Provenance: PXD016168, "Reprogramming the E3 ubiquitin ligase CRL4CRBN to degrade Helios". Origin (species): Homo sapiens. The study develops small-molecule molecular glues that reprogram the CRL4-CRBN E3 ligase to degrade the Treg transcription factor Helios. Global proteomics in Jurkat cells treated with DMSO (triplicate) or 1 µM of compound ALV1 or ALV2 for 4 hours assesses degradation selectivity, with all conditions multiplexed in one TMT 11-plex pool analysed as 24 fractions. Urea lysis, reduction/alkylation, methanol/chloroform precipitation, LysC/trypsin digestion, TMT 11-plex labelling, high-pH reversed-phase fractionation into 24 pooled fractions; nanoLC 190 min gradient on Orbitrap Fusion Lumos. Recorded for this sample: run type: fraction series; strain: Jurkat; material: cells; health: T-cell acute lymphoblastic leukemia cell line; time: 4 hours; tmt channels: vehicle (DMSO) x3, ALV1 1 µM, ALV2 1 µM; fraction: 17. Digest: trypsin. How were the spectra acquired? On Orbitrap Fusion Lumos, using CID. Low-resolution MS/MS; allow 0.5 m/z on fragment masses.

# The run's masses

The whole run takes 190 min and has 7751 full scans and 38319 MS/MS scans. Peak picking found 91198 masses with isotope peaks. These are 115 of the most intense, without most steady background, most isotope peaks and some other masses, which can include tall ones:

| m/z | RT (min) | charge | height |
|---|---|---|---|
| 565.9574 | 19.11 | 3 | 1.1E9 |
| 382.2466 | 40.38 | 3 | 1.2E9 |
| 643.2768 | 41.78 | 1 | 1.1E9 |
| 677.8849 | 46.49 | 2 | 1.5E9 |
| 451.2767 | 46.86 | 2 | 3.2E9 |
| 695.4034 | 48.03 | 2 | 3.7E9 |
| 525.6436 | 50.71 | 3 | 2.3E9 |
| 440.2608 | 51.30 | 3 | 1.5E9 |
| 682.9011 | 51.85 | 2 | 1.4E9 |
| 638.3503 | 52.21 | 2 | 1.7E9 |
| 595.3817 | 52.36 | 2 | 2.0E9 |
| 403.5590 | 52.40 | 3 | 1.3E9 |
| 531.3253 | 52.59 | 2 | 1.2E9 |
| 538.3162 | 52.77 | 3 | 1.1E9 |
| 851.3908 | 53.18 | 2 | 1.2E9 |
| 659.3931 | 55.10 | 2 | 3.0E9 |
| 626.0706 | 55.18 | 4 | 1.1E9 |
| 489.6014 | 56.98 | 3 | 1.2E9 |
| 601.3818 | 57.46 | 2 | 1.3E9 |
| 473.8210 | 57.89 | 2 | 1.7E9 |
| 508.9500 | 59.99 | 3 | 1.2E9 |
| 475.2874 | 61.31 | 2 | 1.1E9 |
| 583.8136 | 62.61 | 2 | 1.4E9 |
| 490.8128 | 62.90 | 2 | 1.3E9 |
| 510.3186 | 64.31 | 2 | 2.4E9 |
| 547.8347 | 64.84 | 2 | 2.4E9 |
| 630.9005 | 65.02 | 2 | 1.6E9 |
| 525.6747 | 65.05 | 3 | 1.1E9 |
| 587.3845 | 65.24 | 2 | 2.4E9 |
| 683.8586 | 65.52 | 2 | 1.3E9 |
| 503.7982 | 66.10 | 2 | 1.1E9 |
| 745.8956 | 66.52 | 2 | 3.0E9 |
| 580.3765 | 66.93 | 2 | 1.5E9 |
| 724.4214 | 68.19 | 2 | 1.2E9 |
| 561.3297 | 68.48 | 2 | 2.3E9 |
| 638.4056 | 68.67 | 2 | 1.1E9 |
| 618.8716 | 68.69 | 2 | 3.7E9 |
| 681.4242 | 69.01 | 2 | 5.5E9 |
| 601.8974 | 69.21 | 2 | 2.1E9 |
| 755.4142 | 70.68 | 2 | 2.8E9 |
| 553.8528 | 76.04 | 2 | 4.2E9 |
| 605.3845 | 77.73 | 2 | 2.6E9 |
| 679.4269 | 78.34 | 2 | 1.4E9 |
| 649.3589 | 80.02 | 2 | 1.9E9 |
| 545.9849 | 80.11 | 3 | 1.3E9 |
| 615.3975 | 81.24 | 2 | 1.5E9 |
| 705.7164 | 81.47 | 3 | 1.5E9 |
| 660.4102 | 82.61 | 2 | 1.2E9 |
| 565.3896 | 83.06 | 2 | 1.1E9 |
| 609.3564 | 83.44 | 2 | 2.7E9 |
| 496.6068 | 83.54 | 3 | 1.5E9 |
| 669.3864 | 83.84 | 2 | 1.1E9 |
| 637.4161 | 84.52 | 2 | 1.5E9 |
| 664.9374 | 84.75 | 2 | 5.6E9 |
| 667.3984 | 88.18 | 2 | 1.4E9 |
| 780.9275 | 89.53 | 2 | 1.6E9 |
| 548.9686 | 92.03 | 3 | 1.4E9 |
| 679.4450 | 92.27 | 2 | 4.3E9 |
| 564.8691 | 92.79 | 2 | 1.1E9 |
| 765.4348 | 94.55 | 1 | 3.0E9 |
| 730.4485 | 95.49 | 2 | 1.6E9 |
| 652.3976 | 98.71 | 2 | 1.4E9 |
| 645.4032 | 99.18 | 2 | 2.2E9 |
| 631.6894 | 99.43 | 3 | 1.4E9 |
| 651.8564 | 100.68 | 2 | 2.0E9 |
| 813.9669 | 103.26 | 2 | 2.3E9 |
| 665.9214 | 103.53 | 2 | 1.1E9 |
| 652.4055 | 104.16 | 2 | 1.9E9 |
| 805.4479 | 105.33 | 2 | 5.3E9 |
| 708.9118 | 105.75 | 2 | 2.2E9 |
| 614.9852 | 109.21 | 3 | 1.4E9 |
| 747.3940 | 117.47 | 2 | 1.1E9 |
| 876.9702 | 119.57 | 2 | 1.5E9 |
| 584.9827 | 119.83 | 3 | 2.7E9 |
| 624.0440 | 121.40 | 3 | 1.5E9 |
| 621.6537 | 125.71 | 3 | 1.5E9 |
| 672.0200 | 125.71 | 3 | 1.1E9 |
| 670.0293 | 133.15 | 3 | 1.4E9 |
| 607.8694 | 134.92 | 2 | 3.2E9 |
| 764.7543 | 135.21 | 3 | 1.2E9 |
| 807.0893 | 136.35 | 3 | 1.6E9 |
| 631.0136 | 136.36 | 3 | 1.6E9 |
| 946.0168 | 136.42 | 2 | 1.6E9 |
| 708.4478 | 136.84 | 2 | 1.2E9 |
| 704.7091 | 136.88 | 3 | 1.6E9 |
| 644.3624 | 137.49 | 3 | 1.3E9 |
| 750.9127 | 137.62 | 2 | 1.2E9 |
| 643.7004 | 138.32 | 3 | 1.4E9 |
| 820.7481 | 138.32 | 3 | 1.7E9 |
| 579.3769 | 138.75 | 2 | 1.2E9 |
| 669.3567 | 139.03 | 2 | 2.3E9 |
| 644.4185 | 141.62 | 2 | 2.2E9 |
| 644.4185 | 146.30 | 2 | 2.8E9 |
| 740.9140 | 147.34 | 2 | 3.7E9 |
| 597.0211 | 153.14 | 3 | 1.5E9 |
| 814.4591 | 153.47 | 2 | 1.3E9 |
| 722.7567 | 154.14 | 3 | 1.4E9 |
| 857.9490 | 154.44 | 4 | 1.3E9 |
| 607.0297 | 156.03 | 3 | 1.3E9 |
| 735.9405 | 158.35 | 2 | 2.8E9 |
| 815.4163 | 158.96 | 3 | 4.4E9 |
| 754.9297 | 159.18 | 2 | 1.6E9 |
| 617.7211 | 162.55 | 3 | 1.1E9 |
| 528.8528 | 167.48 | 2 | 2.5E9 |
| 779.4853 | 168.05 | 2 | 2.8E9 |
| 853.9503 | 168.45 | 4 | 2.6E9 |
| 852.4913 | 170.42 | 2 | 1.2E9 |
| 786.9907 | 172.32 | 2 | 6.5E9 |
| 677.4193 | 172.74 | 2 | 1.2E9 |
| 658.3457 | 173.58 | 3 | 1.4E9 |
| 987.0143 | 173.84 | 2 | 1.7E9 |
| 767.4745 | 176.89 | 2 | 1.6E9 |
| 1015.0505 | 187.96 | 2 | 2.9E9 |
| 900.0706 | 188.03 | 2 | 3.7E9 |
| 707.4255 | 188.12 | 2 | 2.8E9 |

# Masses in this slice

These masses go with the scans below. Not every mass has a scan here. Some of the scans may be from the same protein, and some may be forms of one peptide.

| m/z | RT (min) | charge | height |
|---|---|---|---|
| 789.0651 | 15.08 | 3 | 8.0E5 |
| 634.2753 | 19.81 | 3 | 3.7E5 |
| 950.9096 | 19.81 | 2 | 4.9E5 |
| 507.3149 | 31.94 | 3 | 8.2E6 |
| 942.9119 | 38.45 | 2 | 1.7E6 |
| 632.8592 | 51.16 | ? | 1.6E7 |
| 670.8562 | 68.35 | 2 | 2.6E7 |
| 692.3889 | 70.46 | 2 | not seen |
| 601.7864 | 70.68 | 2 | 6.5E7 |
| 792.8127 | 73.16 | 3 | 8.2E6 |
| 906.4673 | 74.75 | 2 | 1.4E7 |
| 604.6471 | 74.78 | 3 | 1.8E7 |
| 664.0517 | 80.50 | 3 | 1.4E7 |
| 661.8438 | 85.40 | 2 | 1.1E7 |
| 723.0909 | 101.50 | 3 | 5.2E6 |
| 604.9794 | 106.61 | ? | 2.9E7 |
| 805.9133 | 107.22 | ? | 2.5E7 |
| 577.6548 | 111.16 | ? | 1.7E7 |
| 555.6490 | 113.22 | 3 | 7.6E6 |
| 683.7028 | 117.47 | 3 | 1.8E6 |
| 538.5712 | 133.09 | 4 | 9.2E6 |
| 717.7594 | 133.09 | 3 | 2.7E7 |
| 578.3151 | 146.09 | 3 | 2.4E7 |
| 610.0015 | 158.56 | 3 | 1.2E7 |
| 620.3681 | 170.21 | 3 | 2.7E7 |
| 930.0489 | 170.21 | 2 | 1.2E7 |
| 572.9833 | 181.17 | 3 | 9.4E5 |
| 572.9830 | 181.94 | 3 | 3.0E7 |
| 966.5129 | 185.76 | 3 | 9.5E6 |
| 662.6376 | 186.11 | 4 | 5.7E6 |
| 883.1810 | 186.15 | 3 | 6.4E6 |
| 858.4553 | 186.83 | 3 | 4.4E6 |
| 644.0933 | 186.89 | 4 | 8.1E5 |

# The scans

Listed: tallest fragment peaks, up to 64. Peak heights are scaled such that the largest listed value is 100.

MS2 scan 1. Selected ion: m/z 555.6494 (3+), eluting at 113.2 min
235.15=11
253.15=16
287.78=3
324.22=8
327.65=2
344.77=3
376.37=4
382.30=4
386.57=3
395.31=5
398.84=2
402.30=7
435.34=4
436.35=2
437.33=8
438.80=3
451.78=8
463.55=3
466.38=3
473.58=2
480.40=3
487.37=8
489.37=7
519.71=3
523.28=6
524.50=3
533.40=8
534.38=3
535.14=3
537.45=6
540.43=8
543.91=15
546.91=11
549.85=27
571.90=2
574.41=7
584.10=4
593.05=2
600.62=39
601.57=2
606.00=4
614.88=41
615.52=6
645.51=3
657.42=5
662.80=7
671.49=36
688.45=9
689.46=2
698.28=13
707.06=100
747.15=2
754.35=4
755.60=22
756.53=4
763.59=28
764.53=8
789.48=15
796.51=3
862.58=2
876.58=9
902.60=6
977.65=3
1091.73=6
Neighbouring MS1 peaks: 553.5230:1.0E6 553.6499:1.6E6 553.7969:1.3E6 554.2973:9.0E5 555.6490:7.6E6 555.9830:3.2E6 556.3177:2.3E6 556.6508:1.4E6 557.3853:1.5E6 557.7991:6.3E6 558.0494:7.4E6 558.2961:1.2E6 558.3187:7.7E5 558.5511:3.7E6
Fragment matches:
  253.15 y2 +PH
  324.22 y3 +A
  437.33 y4 +I
  574.41 y5 +H
  287.78 y5^2
  688.45 y6 +N
  344.77 y6^2
  789.48 y7 +T
  395.31 y7^2
  902.60 y8 +L
  451.78 y8^2
  533.40 y9^2 +Y
  487.37 b3 +[TMT6plex]-SGL
  600.62 b4 +I
  763.59 b5 +Y
  876.58 b6 +L
  438.80 b6^2
  977.65 b7 +T
  489.37 b7^2
  1091.73 b8 +N
  614.88 b9^2 +H
  671.49 b10^2 +I
  707.06 b11^2 +A
  755.60 b12^2 +P
  235.15 y2-H2O
  698.28 b11-H2O^2 or b11-NH3^2
  549.85 precursor-H2O^3
  601.57 b4 M+1
  689.46 y6 M+1
  764.53 b5 M+1
Candidate peptides: {"[TMT6plex]-SGLIYLTNHIAPH": "near certain"}
Protein: DNA-binding protein Ikaros (IKZF1, Q13422)

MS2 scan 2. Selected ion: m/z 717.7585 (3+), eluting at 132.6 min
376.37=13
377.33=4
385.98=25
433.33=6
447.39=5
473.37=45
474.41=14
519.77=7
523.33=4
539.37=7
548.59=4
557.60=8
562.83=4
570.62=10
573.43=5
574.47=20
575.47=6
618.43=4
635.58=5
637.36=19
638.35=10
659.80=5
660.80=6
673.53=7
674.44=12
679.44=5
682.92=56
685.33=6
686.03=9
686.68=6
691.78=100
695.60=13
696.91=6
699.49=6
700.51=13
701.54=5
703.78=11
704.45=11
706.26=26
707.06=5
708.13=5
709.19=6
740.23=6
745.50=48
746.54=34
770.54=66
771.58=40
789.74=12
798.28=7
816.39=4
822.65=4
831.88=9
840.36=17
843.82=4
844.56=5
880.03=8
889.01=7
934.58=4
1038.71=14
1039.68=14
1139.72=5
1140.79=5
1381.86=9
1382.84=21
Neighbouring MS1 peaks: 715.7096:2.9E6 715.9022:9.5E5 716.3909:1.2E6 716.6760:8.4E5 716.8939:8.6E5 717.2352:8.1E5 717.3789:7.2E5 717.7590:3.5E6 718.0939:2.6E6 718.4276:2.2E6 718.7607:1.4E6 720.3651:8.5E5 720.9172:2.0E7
Fragment matches:
  376.37 y1 +K[TMT6plex]
  473.37 y2 +P
  574.47 y3 +T
  673.53 y4 +V
  770.54 y5 +P
  385.98 y5^2
  557.60 y8^2 +TNQ
  703.78 y11^2 +PPV
  573.43 b3 +[TMT6plex]-MVI
  674.44 b4 +T
  745.50 b5 +A
  1038.71 b8 +PPV
  519.77 b8^2
  1139.72 b9 +T
  570.62 b9^2
  1381.86 b11 +NQ
  691.78 b11^2
  789.74 b13^2 +PV
  840.36 b14^2 +T
  618.43 b10-H2O^2
  377.33 y1 M+1
  474.41 y2 M+1
  575.47 y3 M+1
  771.58 y5 M+1
  1140.79 b9 M+1
Candidate peptides: {"[TMT6plex]-MVITAPPVTNQPVTPK[TMT6plex]": "near certain"}
Protein: Transcription initiation factor TFIID subunit 8 (TAF8, Q7Z7C8)

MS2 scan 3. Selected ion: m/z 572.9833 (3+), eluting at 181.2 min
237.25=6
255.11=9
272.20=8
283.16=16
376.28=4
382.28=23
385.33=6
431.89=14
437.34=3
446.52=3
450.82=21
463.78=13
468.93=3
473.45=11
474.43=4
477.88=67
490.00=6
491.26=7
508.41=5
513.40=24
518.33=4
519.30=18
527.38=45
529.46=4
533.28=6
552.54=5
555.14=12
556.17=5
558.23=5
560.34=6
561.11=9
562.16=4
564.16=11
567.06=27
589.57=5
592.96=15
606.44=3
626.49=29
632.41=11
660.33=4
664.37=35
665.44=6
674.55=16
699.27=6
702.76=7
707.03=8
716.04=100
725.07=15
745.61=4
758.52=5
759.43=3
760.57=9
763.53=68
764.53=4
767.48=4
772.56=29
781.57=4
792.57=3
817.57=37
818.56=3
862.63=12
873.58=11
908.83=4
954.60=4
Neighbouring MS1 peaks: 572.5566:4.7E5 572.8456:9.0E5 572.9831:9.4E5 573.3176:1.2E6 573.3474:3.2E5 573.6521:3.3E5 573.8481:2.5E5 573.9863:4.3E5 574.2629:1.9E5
Fragment matches:
  533.28 y4
  664.37 y5 +M
  763.53 y6 +V
  382.28 y6^2
  450.82 y7^2 +H
  508.41 y8^2 +D
  463.78 y11^3 +LFL
  589.57 b3 +[TMT6plex]-VLF
  817.57 b5 +LD
  954.60 b6 +H
  477.88 b6^2
  527.38 b7^2 +V
  592.96 b8^2 +M
  725.07 b10^2 +YT
  781.57 b11^2 +I
  716.04 b10-H2O^2
  772.56 b11-H2O^2
  674.55 b9^2 or a4
  567.06 precursor-H2O^3
  665.44 y5 M+1
  764.53 y6 M+1
  818.56 b5 M+1
Candidate peptides: {"[TMT6plex]-VLFLDHVMYTIH": "near certain"}
Protein: DNA-binding protein Ikaros (IKZF1, Q13422) (or a close relative)

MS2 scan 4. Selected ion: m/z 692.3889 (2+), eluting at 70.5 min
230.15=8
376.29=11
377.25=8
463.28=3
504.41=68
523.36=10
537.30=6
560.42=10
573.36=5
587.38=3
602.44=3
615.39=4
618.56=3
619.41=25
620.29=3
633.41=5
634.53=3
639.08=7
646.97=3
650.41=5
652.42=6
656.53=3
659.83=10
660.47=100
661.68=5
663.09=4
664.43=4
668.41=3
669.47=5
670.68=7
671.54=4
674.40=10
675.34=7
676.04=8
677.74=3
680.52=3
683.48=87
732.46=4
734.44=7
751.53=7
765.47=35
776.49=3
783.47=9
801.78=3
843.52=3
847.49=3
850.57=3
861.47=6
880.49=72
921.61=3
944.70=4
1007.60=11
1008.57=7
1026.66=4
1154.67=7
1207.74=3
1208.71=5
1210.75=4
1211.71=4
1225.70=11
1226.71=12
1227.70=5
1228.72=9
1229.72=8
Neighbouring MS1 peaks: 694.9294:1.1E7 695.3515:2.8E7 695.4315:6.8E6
Fragment matches: no assignments
Candidate peptides: no confident match

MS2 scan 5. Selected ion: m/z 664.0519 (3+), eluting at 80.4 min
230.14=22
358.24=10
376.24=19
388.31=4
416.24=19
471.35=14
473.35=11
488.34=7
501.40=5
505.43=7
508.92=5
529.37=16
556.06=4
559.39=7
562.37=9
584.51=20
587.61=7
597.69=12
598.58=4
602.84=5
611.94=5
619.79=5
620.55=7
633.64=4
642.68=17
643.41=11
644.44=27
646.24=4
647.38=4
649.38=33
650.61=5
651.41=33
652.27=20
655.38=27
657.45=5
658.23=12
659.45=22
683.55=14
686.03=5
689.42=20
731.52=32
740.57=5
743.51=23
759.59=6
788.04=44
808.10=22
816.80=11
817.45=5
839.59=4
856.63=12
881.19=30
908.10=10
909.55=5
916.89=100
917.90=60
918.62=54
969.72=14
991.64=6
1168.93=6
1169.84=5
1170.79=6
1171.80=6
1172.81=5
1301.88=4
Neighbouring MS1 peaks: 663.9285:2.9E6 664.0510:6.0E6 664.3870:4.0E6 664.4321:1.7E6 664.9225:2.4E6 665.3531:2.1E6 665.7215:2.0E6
Fragment matches:
  376.24 y1 +K[TMT6plex]
  505.43 y2 +E
  562.37 y3 +G
  659.45 y4 +P
  508.92 y5^2 +K[TMT6plex]
  559.39 y6^2 +T
  602.84 y7^2 +S
  1301.88 y8 +P
  651.41 y8^2
  731.52 y9^2 +C[Carbamidomethyl]
  788.04 y10^2 +L
  416.24 b1 +[TMT6plex]-W
  529.37 b2 +L
  689.42 b3 +C[Carbamidomethyl]
  743.51 b9^2
  808.10 b10^2 +E
  358.24 y1-H2O
  388.31 a1
  501.40 a2
  658.23 precursor-H2O^3
Candidate peptides: {"[TMT6plex]-WLC[Carbamidomethyl]PSTK[TMT6plex]PGEK[TMT6plex]": "near certain"}
Protein: Kinetochore-associated protein 1 (KNTC1, P50748)

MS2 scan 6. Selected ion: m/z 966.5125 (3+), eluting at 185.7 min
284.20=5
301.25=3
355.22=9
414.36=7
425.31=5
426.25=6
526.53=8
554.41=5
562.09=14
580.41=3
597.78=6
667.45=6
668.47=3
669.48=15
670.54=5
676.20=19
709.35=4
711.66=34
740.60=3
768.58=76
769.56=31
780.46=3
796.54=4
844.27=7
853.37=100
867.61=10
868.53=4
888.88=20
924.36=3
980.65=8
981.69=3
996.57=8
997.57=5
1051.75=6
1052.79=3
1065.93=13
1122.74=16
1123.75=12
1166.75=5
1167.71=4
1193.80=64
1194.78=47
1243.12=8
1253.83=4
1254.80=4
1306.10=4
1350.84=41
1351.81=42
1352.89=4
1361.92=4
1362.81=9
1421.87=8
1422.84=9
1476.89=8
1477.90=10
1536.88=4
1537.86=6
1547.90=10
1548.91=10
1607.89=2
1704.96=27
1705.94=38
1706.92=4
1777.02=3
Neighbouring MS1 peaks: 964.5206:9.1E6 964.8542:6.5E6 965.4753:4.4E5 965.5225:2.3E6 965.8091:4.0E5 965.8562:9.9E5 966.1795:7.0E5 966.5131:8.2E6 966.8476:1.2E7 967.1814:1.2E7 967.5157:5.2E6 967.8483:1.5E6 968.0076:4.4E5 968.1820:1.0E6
Fragment matches:
  425.31 y3 +HLR
  554.41 y4 +E
  667.45 y5 +L
  796.54 y6 +E
  867.61 y7 +A
  996.57 y8 +E
  1166.75 y10 +GL
  1253.83 y11 +S
  1350.84 y12 +P
  676.20 y12^2
  1421.87 y13 +A
  711.66 y13^2
  1536.88 y14 +D
  1607.89 y15 +A
  1704.96 y16 +P
  853.37 y16^2
  888.88 y17^2 +A
  924.36 y18^2 +A
  1065.93 y21^2 +PDA
  1243.12 y25^2
  301.25 b1 +[TMT6plex]-A
  414.36 b2 +L
  669.48 b5 +PSA
  768.58 b6 +V
  980.65 b8 +PD
  1122.74 b10 +AA
  562.09 b10^2
  1193.80 b11 +A
  1361.92 b13 +PA
  1476.89 b14 +D
  1547.90 b15 +A
  580.41 b4-H2O
  740.60 a6
  668.47 y5 M+1
  670.54 b5 M+1
  769.56 b6 M+1
  868.53 y7 M+1
  981.69 b8 M+1
  997.57 y8 M+1
  1123.75 b10 M+1
  1167.71 y10 M+1
  1194.78 b11 M+1
  1254.80 y11 M+1
  1351.81 y12 M+1
  1422.84 y13 M+1
  1548.91 b15 M+1
Candidate peptides: {"[TMT6plex]-ALPSAVPDAAAPADAPSGLEAELEHLR": "near certain"}
Protein: Ski oncogene (SKI, P12755)

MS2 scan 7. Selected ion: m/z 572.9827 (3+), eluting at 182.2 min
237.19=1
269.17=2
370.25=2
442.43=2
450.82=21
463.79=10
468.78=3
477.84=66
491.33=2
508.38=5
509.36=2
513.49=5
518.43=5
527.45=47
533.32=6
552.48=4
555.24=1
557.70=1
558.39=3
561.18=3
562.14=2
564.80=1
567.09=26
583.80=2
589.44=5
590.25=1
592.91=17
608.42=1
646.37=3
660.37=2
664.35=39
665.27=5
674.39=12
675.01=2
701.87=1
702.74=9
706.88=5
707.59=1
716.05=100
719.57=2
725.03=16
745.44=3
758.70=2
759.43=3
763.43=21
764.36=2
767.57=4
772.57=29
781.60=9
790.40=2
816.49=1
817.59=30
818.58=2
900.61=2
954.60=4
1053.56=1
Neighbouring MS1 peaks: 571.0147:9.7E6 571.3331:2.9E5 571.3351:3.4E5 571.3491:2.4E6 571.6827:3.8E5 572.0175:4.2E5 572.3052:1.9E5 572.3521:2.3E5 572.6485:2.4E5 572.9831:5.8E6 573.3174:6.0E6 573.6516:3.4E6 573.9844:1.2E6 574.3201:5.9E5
The same precursor as scan 3. Shared peaks include scan 3's b10^2, b11^2, y4, y5, y6, y7^2, y8^2 and y11^3.
Fragment matches:
  533.32 y4
  664.35 y5 +M
  763.43 y6 +V
  450.82 y7^2 +H
  508.38 y8^2 +D
  463.79 y11^3 +LFL
  442.43 b2 +[TMT6plex]-VL
  589.44 b3 +F
  817.59 b5 +LD
  954.60 b6 +H
  477.84 b6^2
  527.45 b7^2 +V
  592.91 b8^2 +M
  674.39 b9^2 +Y
  725.03 b10^2 +T
  781.60 b11^2 +I
  646.37 y5-H2O
  745.44 y6-H2O
  468.78 b6-H2O^2
  518.43 b7-H2O^2
  716.05 b10-H2O^2
  772.57 b11-H2O^2
  567.09 precursor-H2O^3
  590.25 b3 M+1
  665.27 y5 M+1
  764.36 y6 M+1
  818.58 b5 M+1
Candidate peptides: {"[TMT6plex]-VLFLDHVMYTIH": "near certain"}
Protein: DNA-binding protein Ikaros (IKZF1, Q13422) (or a close relative)

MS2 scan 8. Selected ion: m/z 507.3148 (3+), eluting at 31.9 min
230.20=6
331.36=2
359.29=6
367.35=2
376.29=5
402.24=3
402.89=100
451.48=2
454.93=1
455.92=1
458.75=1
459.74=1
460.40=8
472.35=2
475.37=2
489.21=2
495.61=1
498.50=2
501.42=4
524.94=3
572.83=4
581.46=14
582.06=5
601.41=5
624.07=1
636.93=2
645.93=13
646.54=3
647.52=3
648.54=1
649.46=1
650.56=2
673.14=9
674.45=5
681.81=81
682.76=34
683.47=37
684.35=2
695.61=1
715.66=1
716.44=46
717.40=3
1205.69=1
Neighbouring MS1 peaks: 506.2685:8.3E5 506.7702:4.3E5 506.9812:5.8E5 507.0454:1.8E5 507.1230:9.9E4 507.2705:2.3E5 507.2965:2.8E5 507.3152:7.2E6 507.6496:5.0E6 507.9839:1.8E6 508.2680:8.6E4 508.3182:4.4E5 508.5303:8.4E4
Fragment matches:
  376.29 y1 +K[TMT6plex]
  402.89 y3^2 +AK[TMT6plex]
  460.40 y4^2 +D
  524.94 y5^2 +E
  581.46 y6^2 +L
  472.35 b2 +[TMT6plex]-EL
  601.41 b3 +E
  716.44 b4 +D
  501.42 precursor-H2O^3
  717.40 b4 M+1
Candidate peptides: {"[TMT6plex]-ELEDAK[TMT6plex]K[TMT6plex]": "near certain"}
Protein: Protein diaphanous homolog 1 (DIAPH1, O60610) (or a close relative)

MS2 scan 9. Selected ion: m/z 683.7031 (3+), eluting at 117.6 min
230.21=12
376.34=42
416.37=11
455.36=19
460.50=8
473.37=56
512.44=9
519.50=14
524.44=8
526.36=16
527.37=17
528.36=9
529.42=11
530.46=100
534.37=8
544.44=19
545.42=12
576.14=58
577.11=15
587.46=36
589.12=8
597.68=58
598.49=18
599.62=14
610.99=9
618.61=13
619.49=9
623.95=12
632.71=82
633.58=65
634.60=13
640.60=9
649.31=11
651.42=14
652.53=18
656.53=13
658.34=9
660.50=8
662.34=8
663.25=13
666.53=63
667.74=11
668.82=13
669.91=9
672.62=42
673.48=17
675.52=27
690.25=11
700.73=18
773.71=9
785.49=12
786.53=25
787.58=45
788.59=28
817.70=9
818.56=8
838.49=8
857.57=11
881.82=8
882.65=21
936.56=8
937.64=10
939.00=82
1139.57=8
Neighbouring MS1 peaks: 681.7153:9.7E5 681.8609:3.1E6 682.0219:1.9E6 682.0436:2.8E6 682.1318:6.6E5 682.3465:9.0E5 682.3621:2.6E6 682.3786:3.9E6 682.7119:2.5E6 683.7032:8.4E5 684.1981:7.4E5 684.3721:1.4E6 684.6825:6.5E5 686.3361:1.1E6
Fragment matches:
  416.37 y3 +QIR
  544.44 y4 +Q
  672.62 y5 +Q
  785.49 y6 +L
  936.56 b6
  597.68 b8^2 +QE
  632.71 b9^2 +A
  817.70 b12^2 +LQQ
  881.82 b13^2 +Q
  526.36 y4-H2O
  527.37 y4-NH3
  589.12 b8-NH3^2
  623.95 b9-H2O^2
  530.46 a3
  673.48 y5 M+1
Candidate peptides: {"[TMT6plex]-QSLQSYQEALQQQIR": "very likely"}
Protein: Centrosome and spindle pole-associated protein 1 (CSPP1, Q1MSJ5)

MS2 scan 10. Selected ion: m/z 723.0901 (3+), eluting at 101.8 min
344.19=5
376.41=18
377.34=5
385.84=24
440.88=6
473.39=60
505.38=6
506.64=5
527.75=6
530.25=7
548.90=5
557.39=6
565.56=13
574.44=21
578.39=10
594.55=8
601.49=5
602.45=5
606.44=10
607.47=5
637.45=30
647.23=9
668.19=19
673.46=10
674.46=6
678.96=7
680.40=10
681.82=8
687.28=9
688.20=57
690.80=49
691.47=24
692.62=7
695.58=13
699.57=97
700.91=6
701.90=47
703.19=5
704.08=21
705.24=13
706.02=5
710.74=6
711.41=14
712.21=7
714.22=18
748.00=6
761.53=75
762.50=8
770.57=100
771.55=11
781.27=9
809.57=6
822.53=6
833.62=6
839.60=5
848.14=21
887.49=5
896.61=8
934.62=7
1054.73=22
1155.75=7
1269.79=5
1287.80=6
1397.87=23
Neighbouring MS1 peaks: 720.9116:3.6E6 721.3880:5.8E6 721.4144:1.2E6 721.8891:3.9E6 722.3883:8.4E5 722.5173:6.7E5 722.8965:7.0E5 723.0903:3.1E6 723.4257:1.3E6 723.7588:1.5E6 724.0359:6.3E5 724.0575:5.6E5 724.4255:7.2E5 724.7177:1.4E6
Against scan 2, the neutral mass is about 15.99 Da heavier. Shared peaks include that scan's y1, y2, y3, y4, y5, y5^2 and y11^2. Moved by the same mass, divided by the ion's charge: that scan's b5 to 761.53, b8 to 1054.73, b9 to 1155.75, b9^2 to 578.39, b11 to 1397.87.
Fragment matches:
  376.41 y1 +K[TMT6plex]
  473.39 y2 +P
  574.44 y3 +T
  673.46 y4 +V
  770.57 y5 +P
  385.84 y5^2
  704.08 y11^2
  761.53 b5
  1054.73 b8 +PPV
  1155.75 b9 +T
  578.39 b9^2
  1269.79 b10 +N
  1397.87 b11 +Q
  699.57 b11^2
  748.00 b12^2 +P
  848.14 b14^2 +VT
  781.27 y13-H2O^2
  690.80 b11-H2O^2
  674.46 y4 M+1
  762.50 b5 M+1
  771.55 y5 M+1
Candidate peptides: {"[TMT6plex]-M[Oxidation]VITAPPVTNQPVTPK[TMT6plex]": "near certain"}
Protein: Transcription initiation factor TFIID subunit 8 (TAF8, Q7Z7C8)

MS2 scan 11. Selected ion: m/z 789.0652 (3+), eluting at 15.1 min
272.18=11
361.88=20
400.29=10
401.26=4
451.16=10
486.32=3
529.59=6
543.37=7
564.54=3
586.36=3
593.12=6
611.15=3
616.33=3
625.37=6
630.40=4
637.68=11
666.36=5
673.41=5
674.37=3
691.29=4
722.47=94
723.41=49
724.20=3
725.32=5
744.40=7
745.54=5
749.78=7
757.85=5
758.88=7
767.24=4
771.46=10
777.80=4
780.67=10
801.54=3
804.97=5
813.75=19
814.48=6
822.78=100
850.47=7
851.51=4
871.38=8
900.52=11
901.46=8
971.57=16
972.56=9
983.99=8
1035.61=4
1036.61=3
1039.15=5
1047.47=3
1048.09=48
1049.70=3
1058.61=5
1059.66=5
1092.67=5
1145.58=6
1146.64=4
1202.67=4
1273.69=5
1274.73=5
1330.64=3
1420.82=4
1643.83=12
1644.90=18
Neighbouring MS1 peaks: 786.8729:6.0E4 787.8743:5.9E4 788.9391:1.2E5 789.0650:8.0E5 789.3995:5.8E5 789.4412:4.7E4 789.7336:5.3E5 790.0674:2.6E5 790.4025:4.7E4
Fragment matches:
  272.18 y2 +PR
  400.29 y3 +Q
  625.37 y5 +PQ
  722.47 y6 +P
  361.88 y6^2
  850.47 y7 +Q
  1035.61 y9 +GQ
  1092.67 y10 +G
  543.37 b5
  630.40 b6 +S
  744.40 b8 +GG
  801.54 b9 +G
  900.52 b10 +V
  971.57 b11 +A
  1058.61 b12 +S
  1202.67 b14 +SG
  1273.69 b15 +A
  637.68 b15^2
  1330.64 b16 +G
  1643.83 b19 +GQQ
  822.78 b19^2
  1047.47 b23^2
  813.75 b19-H2O^2
  723.41 y6 M+1
  851.51 y7 M+1
  901.46 b10 M+1
  972.56 b11 M+1
Candidate peptides: {"[TMT6plex]-GGGAASGGGVASSGAGGQQPPQQPR": "near certain"}
Protein: Protein Tob2 (TOB2, Q14106)

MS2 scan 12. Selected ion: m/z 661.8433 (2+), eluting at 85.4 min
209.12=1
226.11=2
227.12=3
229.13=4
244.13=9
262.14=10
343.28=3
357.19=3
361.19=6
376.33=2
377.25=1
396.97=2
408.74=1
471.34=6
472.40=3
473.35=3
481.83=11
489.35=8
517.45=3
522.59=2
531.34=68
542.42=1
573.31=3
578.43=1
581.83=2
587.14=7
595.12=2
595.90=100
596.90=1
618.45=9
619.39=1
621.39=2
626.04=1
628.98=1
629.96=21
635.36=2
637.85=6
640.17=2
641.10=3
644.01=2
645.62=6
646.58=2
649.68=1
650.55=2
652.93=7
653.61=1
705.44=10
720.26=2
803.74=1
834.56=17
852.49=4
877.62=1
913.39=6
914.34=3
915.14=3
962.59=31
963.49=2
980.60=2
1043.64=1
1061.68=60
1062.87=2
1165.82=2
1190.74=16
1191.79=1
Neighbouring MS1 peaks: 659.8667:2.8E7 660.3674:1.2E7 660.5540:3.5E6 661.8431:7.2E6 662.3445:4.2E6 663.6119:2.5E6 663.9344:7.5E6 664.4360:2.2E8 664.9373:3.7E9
Fragment matches:
  262.14 y2 +EN
  361.19 y3 +V
  489.35 y4 +Q
  705.44 y6 +SE
  852.49 y7 +F
  834.56 b5
  962.59 b6 +Q
  1061.68 b7 +V
  1190.74 b8 +E
  244.13 y2-H2O
  618.45 b3 or y5
  652.93 precursor-H2O^2
  1062.87 b7 M+1
  1191.79 b8 M+1
Candidate peptides: {"[TMT6plex]-LQFSEQVEN": "near certain"}
Protein: Protein diaphanous homolog 1 (DIAPH1, O60610)

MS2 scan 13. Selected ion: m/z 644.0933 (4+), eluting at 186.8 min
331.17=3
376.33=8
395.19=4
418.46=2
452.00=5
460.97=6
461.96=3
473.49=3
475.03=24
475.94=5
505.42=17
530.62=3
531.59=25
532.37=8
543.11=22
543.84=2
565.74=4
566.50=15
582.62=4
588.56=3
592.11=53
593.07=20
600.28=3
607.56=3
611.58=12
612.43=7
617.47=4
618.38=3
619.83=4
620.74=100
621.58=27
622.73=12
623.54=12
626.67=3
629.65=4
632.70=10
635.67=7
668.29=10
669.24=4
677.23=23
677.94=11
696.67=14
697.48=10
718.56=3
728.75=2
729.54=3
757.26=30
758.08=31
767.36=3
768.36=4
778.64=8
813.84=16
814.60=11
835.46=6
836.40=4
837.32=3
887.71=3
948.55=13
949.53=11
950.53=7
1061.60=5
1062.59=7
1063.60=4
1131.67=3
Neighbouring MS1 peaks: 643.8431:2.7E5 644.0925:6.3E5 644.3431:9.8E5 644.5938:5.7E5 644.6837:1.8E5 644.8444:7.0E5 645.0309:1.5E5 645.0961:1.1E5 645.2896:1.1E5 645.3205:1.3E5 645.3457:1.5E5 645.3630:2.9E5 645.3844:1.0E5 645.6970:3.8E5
Fragment matches:
  376.33 y1 +K[TMT6plex]
  592.11 y8^2
  620.74 y9^2 +G
  677.23 y10^2 +I
  757.26 y11^2 +C[Carbamidomethyl]
  813.84 y12^2 +I
  835.46 b5
  948.55 b6 +I
  475.03 b6^2
  1061.60 b7 +I
  696.67 b10^2 +C[Carbamidomethyl]IG
  600.28 b3-H2O
  505.42 b2 or y11^3
  836.40 b5 M+1
Candidate peptides: {"[TMT6plex]-C[Carbamidomethyl]DIC[Carbamidomethyl]GIIC[Carbamidomethyl]IGPNVLM[Oxidation]VHK[TMT6plex]": "near certain"}
Protein: DNA-binding protein Ikaros (IKZF1, Q13422)

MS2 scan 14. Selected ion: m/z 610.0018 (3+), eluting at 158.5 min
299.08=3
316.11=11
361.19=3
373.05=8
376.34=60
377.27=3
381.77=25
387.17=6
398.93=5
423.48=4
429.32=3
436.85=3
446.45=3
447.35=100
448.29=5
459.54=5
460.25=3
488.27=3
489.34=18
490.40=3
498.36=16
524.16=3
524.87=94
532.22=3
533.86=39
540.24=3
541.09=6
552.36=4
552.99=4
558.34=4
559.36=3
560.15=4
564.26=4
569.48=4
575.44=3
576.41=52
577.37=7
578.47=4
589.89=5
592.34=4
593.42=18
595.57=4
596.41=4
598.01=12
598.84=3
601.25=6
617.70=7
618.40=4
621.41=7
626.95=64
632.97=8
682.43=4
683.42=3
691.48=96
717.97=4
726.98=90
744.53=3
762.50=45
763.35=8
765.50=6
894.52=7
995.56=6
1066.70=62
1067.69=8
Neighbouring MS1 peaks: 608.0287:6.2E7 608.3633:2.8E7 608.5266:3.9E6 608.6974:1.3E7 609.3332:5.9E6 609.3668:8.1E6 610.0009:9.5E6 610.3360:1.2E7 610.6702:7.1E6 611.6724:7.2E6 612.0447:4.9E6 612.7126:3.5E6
Fragment matches:
  376.34 y1 +K[TMT6plex]
  447.35 y2 +A
  576.41 y3 +E
  762.50 y4 +W
  381.77 y4^2
  618.40 b4
  765.50 b5 +F
  894.52 b6 +E
  995.56 b7 +T
  498.36 b7^2
  1066.70 b8 +A
  533.86 b8^2
  626.95 b9^2 +W
  691.48 b10^2 +E
  726.98 b11^2 +A
  429.32 y2-H2O
  489.34 b7-H2O^2
  524.87 b8-H2O^2
  377.27 y1 M+1
  448.29 y2 M+1
  577.37 y3 M+1
  763.35 y4 M+1
  1067.69 b8 M+1
Candidate peptides: {"[TMT6plex]-STSLFETAWEAK[TMT6plex]": "near certain"}
Protein: Kinetochore-associated protein 1 (KNTC1, P50748)

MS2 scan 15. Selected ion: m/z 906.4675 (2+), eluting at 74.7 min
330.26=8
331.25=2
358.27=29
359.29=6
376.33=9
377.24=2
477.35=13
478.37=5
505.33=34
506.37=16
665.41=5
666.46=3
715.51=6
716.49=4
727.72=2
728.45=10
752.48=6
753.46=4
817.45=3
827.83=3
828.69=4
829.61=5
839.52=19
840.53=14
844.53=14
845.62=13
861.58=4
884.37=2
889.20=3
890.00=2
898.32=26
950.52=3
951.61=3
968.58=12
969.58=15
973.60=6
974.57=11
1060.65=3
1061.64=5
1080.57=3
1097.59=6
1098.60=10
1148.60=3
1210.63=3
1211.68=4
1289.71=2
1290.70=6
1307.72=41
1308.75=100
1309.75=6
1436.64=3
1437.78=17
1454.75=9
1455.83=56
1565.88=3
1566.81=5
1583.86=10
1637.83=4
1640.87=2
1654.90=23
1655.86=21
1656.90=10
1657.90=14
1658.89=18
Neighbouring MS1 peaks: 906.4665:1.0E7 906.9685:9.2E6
Fragment matches:
  376.33 y1 +K[TMT6plex]
  665.41 y3 +C[Carbamidomethyl]E
  752.48 y4 +S
  839.52 y5 +S
  968.58 y6 +E
  1097.59 y7 +E
  1210.63 y8 +L
  1307.72 y9 +P
  1454.75 y10 +F
  358.27 b1 +[TMT6plex]-Q
  715.51 b4 +FPL
  844.53 b5 +E
  973.60 b6 +E
  1060.65 b7 +S
  1436.64 b10 +SC[Carbamidomethyl]E
  950.52 y6-H2O
  951.61 y6-NH3
  1080.57 y7-NH3
  1437.78 y10-NH3
  330.26 a1
  477.35 a2
  505.33 y2 or b2
  898.32 precursor-NH3^2
  377.24 y1 M+1
  666.46 y3 M+1
Candidate peptides: {"[TMT6plex]-QFPLEESSC[Carbamidomethyl]EK[TMT6plex]": "near certain"}
Protein: F-box only protein 38 (FBXO38, Q6PIJ6)

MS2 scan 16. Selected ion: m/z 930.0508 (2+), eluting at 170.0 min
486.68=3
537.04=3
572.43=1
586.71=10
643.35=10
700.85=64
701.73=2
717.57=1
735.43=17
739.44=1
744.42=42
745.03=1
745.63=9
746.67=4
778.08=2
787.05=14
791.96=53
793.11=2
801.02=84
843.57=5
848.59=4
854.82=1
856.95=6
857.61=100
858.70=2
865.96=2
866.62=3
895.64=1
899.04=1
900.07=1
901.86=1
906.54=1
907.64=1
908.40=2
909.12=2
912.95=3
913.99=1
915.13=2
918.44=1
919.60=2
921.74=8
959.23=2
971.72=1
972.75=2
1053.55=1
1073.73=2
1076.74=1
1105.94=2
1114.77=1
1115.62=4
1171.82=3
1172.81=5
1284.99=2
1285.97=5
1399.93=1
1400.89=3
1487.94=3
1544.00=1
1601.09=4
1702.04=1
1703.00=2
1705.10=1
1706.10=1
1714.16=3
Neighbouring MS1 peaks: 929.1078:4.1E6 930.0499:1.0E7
Fragment matches:
  537.04 b6^2
  1171.82 b7 +V
  586.71 b7^2
  643.35 b8^2 +I
  700.85 b9^2 +D
  744.42 b10^2 +S
Candidate peptides: {"[TMT6plex]-SAK[TMT6plex]PETVIDSLLQ": "very likely"}
Protein: Kinesin-like protein KIF3A (KIF3A, Q9Y496)

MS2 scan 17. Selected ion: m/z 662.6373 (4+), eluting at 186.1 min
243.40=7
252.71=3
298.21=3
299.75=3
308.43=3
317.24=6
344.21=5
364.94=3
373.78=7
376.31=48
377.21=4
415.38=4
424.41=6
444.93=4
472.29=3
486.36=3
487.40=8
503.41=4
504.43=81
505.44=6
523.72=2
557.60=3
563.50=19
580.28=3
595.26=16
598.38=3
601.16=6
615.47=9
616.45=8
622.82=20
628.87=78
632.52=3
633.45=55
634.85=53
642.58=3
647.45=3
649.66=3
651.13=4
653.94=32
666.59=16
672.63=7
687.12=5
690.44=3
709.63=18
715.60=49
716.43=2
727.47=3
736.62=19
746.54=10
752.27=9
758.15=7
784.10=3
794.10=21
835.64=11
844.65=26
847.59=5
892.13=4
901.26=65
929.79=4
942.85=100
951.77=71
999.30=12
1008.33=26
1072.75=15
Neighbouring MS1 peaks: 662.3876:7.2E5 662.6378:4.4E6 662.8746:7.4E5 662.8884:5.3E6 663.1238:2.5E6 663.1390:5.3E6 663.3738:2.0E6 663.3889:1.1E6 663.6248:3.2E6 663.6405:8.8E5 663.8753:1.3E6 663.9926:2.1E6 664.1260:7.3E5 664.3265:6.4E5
Fragment matches:
  376.31 y1 +K[TMT6plex]
  504.43 y2 +Q
  633.45 y3 +E
  746.54 y4 +L
  847.59 y5 +T
  622.82 b8^2
  687.12 b9^2 +Q
  736.62 b10^2 +V
  794.10 b11^2 +D
  844.65 b12^2 +T
  901.26 b13^2 +L
  951.77 b14^2 +T
  1008.33 b15^2 +L
  1072.75 b16^2 +E
  486.36 y2-H2O
  487.40 y2-NH3
  615.47 y3-H2O
  835.64 b12-H2O^2
  942.85 b14-H2O^2
  999.30 b15-H2O^2
  377.21 y1 M+1
  505.44 y2 M+1
Candidate peptides: {"[TMT6plex]-IIYLRPMQQVDTLTLEQK[TMT6plex]": "near certain"}
Protein: F-box only protein 38 (FBXO38, Q6PIJ6)

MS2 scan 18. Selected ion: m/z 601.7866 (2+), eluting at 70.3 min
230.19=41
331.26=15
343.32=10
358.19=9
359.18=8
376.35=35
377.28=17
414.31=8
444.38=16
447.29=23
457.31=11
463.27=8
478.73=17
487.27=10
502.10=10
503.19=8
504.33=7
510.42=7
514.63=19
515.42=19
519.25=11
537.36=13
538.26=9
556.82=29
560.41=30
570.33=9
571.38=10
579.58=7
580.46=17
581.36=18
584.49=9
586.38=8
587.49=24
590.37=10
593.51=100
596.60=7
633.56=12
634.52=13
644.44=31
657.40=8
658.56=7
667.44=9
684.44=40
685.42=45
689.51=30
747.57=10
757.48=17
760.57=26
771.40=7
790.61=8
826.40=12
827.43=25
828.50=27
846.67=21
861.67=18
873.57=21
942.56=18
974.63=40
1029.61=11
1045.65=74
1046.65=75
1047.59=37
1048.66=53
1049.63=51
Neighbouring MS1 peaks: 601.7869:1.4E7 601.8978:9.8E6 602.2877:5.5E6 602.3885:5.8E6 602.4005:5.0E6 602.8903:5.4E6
Fragment matches: no assignments
Candidate peptides: no reliable match

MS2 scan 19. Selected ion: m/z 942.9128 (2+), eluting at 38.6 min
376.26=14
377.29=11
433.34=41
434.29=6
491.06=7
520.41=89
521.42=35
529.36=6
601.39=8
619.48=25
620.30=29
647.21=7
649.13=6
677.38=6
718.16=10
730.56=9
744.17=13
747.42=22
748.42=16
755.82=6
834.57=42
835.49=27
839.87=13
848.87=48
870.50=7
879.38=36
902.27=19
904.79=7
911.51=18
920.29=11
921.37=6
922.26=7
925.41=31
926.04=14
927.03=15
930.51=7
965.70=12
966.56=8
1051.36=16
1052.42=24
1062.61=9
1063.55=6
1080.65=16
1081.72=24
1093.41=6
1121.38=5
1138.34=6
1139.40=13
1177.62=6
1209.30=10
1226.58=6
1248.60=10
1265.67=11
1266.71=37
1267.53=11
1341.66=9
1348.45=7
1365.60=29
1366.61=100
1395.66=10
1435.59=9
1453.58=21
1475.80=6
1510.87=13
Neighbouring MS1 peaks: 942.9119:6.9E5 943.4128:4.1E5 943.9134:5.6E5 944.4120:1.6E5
Fragment matches:
  433.34 y2 +GK[TMT6plex]
  520.41 y3 +S
  619.48 y4 +V
  747.42 y5 +Q
  834.57 y6 +S
  965.70 y7 +M
  1080.65 y8 +D
  1265.67 y10 +GQ
  848.87 y14^2
  620.30 b5
  677.38 b6 +G
  920.29 b8 +QD
  1051.36 b9 +M
  1138.34 b10 +S
  1365.60 b12 +QV
  601.39 y4-H2O
  730.56 y5-NH3
  1062.61 y8-H2O
  902.27 b8-H2O
  1121.38 b10-NH3
  1348.45 b12-NH3
  1435.59 b13-NH3
  376.26 b3 or y1
  1248.60 y10-NH3 or b11-H2O
  434.29 y2 M+1
  521.42 y3 M+1
  835.49 y6 M+1
  921.37 b8 M+1
  966.56 y7 M+1
Candidate peptides: {"[Acetyl]-M[Oxidation]DADEGQDMSQVSGK[TMT6plex]": "near certain"}
Protein: DNA-binding protein Ikaros (IKZF1, Q13422)

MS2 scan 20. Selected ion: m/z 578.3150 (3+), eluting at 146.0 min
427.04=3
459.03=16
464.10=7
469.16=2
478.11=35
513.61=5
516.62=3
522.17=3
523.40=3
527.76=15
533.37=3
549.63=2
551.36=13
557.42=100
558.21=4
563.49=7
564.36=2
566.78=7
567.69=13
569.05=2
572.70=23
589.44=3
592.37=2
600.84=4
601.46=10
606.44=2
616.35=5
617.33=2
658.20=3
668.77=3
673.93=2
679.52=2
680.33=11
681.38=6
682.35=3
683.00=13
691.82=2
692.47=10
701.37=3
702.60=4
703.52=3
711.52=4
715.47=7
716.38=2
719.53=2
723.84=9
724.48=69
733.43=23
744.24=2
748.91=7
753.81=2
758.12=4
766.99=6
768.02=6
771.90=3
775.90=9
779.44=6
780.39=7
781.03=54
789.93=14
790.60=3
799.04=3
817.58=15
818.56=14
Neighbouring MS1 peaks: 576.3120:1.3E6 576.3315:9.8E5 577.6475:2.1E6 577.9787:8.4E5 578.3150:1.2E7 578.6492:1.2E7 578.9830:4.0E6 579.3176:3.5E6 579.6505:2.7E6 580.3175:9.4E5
Relative to scan 3, the neutral mass is about 16.00 Da heavier. Recurring here: scan 3's b3, b5, b6^2, b7^2 and y4. Moved by the same mass, divided by the ion's charge: scan 3's b11^2 to 789.93, y5 to 680.33, y6 to 779.44, y7^2 to 459.03.
Fragment matches:
  533.37 y4
  680.33 y5 +M[Oxidation]
  779.44 y6 +V
  459.03 y7^2 +H
  589.44 b3 +[TMT6plex]-VLF
  817.58 b5 +LD
  478.11 b6^2 +H
  527.76 b7^2 +V
  789.93 b11^2
  723.84 b10-H2O^2
  681.38 y5 M+1
Candidate peptides: {"[TMT6plex]-VLFLDHVM[Oxidation]YTIH": "near certain"}
Protein: DNA-binding protein Ikaros (IKZF1, Q13422) (or a close relative)

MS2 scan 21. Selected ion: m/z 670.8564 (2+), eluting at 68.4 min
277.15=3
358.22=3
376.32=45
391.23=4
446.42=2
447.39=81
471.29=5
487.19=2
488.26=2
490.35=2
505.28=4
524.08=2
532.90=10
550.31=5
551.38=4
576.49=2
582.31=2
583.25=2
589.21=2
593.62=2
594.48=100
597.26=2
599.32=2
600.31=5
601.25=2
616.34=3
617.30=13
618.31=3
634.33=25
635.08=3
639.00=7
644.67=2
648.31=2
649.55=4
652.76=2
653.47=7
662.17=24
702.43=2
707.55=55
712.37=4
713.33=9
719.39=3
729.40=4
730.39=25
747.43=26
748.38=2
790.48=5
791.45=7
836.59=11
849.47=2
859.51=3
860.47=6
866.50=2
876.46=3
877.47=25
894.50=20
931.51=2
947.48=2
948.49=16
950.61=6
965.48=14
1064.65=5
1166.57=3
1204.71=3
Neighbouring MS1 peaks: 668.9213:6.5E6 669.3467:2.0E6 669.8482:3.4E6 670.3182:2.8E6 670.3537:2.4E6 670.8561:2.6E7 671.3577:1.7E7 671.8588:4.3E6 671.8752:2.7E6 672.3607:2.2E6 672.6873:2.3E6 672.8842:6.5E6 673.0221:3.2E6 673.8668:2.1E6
Fragment matches:
  376.32 y1 +K[TMT6plex]
  447.39 y2 +A
  594.48 y3 +F
  707.55 y4 +L
  836.59 y5 +E
  950.61 y6 +N
  1064.65 y7 +N
  532.90 y7^2
  277.15 b2 +FE
  391.23 b3 +N
  505.28 b4 +N
  634.33 b5 +E
  747.43 b6 +L
  894.50 b7 +F
  965.48 b8 +A
  576.49 y3-H2O
  616.34 b5-H2O
  617.30 b5-NH3
  729.40 b6-H2O
  730.39 b6-NH3
  876.46 b7-H2O
  877.47 b7-NH3
  947.48 b8-H2O
  948.49 b8-NH3
  719.39 a6
  866.50 a7
  662.17 precursor-H2O^2
  618.31 b5-NH3 M+1
  748.38 b6 M+1
Candidate peptides: {"FENNELFAK[TMT6plex]": "near certain"}
Protein: Protein diaphanous homolog 1 (DIAPH1, O60610)

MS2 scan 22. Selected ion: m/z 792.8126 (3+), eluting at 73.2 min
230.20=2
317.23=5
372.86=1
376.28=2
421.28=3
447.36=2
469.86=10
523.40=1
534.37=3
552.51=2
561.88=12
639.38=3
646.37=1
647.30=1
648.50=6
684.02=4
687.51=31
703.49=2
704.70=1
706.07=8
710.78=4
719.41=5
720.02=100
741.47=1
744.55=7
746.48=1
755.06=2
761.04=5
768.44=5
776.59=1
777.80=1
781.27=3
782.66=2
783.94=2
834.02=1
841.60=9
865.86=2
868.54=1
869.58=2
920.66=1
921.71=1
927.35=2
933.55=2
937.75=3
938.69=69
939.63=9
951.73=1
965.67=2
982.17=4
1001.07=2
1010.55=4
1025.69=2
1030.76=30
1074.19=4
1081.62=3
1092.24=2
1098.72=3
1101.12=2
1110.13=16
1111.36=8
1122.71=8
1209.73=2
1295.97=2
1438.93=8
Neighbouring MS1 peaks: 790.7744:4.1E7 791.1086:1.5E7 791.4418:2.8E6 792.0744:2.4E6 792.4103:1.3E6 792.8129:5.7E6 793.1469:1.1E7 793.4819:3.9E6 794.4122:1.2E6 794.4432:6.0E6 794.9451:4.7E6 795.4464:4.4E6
Fragment matches:
  376.28 y1 +K[TMT6plex]
  534.37 y3 +SA
  744.55 y5 +PL
  841.60 y6 +P
  421.28 y6^2
  938.69 y7 +P
  469.86 y7^2
  648.50 y8^2 +K[TMT6plex]
  684.02 y9^2 +A
  755.06 y11^2 +AA
  869.58 y14^2 +AAS
  982.17 y17^2 +PGA
  1030.76 y18^2 +P
  687.51 y18^3
  317.23 b1 +[TMT6plex]-S
  639.38 b5
  1010.55 b10
  1081.62 b11 +A
  1438.93 b12 +K[TMT6plex]
  768.44 b13^2 +P
  865.86 b15^2 +PP
Candidate peptides: {"[TMT6plex]-SPPGAAASAAAK[TMT6plex]PPPLSAK[TMT6plex]": "near certain"}
Protein: Interferon regulatory factor 2-binding protein 2 (IRF2BP2, Q7Z5L9)

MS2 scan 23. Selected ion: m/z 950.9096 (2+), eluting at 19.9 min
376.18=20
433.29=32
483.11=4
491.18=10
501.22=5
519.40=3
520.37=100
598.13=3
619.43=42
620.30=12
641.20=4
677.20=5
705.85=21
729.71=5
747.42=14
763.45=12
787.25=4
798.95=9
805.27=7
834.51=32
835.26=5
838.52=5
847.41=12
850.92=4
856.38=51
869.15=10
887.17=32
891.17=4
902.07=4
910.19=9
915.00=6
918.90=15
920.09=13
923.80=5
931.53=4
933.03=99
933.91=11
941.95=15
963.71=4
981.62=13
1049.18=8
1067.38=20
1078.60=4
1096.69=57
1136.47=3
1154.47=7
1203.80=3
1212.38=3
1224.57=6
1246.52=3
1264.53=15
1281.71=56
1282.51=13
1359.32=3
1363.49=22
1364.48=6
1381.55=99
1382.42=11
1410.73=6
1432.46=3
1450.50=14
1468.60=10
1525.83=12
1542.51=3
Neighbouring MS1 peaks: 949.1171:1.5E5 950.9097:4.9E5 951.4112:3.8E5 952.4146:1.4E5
Relative to scan 19, this peptide measures about 15.99 Da heavier. Shared peaks include that scan's b6, y2, y3, y4, y5 and y6. Moved by the same mass: scan 19's b9 to 1067.38, b10 to 1154.47, b12 to 1381.55, y7 to 981.62, y8 to 1096.69.
Fragment matches:
  433.29 y2 +GK[TMT6plex]
  520.37 y3 +S
  619.43 y4 +V
  747.42 y5 +Q
  834.51 y6 +S
  981.62 y7 +M[Oxidation]
  1096.69 y8 +D
  1224.57 y9 +Q
  1281.71 y10 +G
  1410.73 y11 +E
  705.85 y11^2
  1525.83 y12 +D
  763.45 y12^2
  798.95 y13^2 +A
  856.38 y14^2 +D
  376.18 b3 +[Acetyl]-M[Oxidation]DA
  491.18 b4 +D
  677.20 b6 +EG
  805.27 b7 +Q
  1067.38 b9 +DM[Oxidation]
  1154.47 b10 +S
  1282.51 b11 +Q
  1381.55 b12 +V
  1468.60 b13 +S
  963.71 y7-H2O
  1078.60 y8-H2O
  847.41 y14-H2O^2
  787.25 b7-H2O
  1136.47 b10-H2O
  1264.53 b11-H2O
  1363.49 b12-H2O
  1450.50 b13-H2O
  941.95 precursor-H2O^2
  1382.42 b12 M+1
Candidate peptides: {"[Acetyl]-M[Oxidation]DADEGQDM[Oxidation]SQVSGK[TMT6plex]": "near certain"}
Protein: DNA-binding protein Ikaros (IKZF1, Q13422)

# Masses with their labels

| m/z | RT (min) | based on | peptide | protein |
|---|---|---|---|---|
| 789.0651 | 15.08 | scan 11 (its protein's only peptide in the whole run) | [TMT6plex]-GGGAASGGGVASSGAGGQQPPQQPR | TOB2 (rests on one peptide) |
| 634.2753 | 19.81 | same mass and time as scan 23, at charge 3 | [Acetyl]-M[Oxidation]DADEGQDM[Oxidation]SQVSGK[TMT6plex] | IKZF1 |
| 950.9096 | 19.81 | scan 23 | [Acetyl]-M[Oxidation]DADEGQDM[Oxidation]SQVSGK[TMT6plex] | IKZF1 |
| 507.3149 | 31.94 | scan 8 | [TMT6plex]-ELEDAK[TMT6plex]K[TMT6plex] | DIAPH1 (or a close relative) |
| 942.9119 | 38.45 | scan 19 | [Acetyl]-M[Oxidation]DADEGQDMSQVSGK[TMT6plex] | IKZF1 |
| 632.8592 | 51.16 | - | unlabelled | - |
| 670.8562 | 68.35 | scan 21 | FENNELFAK[TMT6plex] | DIAPH1 |
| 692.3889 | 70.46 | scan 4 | unlabelled | - |
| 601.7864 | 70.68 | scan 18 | unlabelled | - |
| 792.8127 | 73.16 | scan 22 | [TMT6plex]-SPPGAAASAAAK[TMT6plex]PPPLSAK[TMT6plex] | IRF2BP2 |
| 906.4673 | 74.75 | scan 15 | [TMT6plex]-QFPLEESSC[Carbamidomethyl]EK[TMT6plex] | FBXO38 |
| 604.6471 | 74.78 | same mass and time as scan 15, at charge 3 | [TMT6plex]-QFPLEESSC[Carbamidomethyl]EK[TMT6plex] | FBXO38 |
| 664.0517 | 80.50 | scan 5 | [TMT6plex]-WLC[Carbamidomethyl]PSTK[TMT6plex]PGEK[TMT6plex] | KNTC1 |
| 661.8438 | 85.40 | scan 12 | [TMT6plex]-LQFSEQVEN | DIAPH1 |
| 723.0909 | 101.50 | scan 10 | [TMT6plex]-M[Oxidation]VITAPPVTNQPVTPK[TMT6plex] | TAF8 |
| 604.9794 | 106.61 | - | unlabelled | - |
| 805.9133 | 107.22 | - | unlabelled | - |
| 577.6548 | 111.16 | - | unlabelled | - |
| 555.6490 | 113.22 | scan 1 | [TMT6plex]-SGLIYLTNHIAPH | IKZF1 |
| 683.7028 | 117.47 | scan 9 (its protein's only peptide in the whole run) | [TMT6plex]-QSLQSYQEALQQQIR | CSPP1 (rests on one peptide) |
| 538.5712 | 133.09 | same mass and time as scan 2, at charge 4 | [TMT6plex]-MVITAPPVTNQPVTPK[TMT6plex] | TAF8 |
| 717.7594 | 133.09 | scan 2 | [TMT6plex]-MVITAPPVTNQPVTPK[TMT6plex] | TAF8 |
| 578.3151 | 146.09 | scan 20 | [TMT6plex]-VLFLDHVM[Oxidation]YTIH | IKZF1 (or a close relative) |
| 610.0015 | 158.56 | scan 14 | [TMT6plex]-STSLFETAWEAK[TMT6plex] | KNTC1 |
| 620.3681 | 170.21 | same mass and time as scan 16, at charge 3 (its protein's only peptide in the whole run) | [TMT6plex]-SAK[TMT6plex]PETVIDSLLQ | KIF3A (rests on one peptide) |
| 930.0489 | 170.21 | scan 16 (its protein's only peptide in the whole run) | [TMT6plex]-SAK[TMT6plex]PETVIDSLLQ | KIF3A (rests on one peptide) |
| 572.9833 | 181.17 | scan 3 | [TMT6plex]-VLFLDHVMYTIH | IKZF1 (or a close relative) |
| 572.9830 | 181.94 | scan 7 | [TMT6plex]-VLFLDHVMYTIH | IKZF1 (or a close relative) |
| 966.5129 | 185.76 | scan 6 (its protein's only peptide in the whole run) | [TMT6plex]-ALPSAVPDAAAPADAPSGLEAELEHLR | SKI (rests on one peptide) |
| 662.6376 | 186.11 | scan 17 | [TMT6plex]-IIYLRPMQQVDTLTLEQK[TMT6plex] | FBXO38 |
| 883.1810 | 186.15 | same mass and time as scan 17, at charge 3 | [TMT6plex]-IIYLRPMQQVDTLTLEQK[TMT6plex] | FBXO38 |
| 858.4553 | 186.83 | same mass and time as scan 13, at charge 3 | [TMT6plex]-C[Carbamidomethyl]DIC[Carbamidomethyl]GIIC[Carbamidomethyl]IGPNVLM[Oxidation]VHK[TMT6plex] | IKZF1 |
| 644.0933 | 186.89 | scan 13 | [TMT6plex]-C[Carbamidomethyl]DIC[Carbamidomethyl]GIIC[Carbamidomethyl]IGPNVLM[Oxidation]VHK[TMT6plex] | IKZF1 |

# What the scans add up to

- Scans 1, 3, 7, 13, 19, 20 and 23: 4 peptides of DNA-binding protein Ikaros (IKZF1, Q13422). These scans cover residues 1-15, 119-136, 409-421 and 469-480 of its 519 residues. 1 of the peptides could also come from a close relative.
- Scans 5 and 14: 2 peptides of Kinetochore-associated protein 1 (KNTC1, P50748). These scans cover residues 771-782 and 1823-1833 of its 2209 residues.
- Scans 8, 12 and 21: 3 peptides of Protein diaphanous homolog 1 (DIAPH1, O60610). These scans cover residues 554-560, 806-814 and 944-952 of its 1272 residues. 1 of the peptides could also come from a close relative.
- Scans 15 and 17: 2 peptides of F-box only protein 38 (FBXO38, Q6PIJ6). These scans cover residues 662-672 and 1000-1017 of its 1188 residues.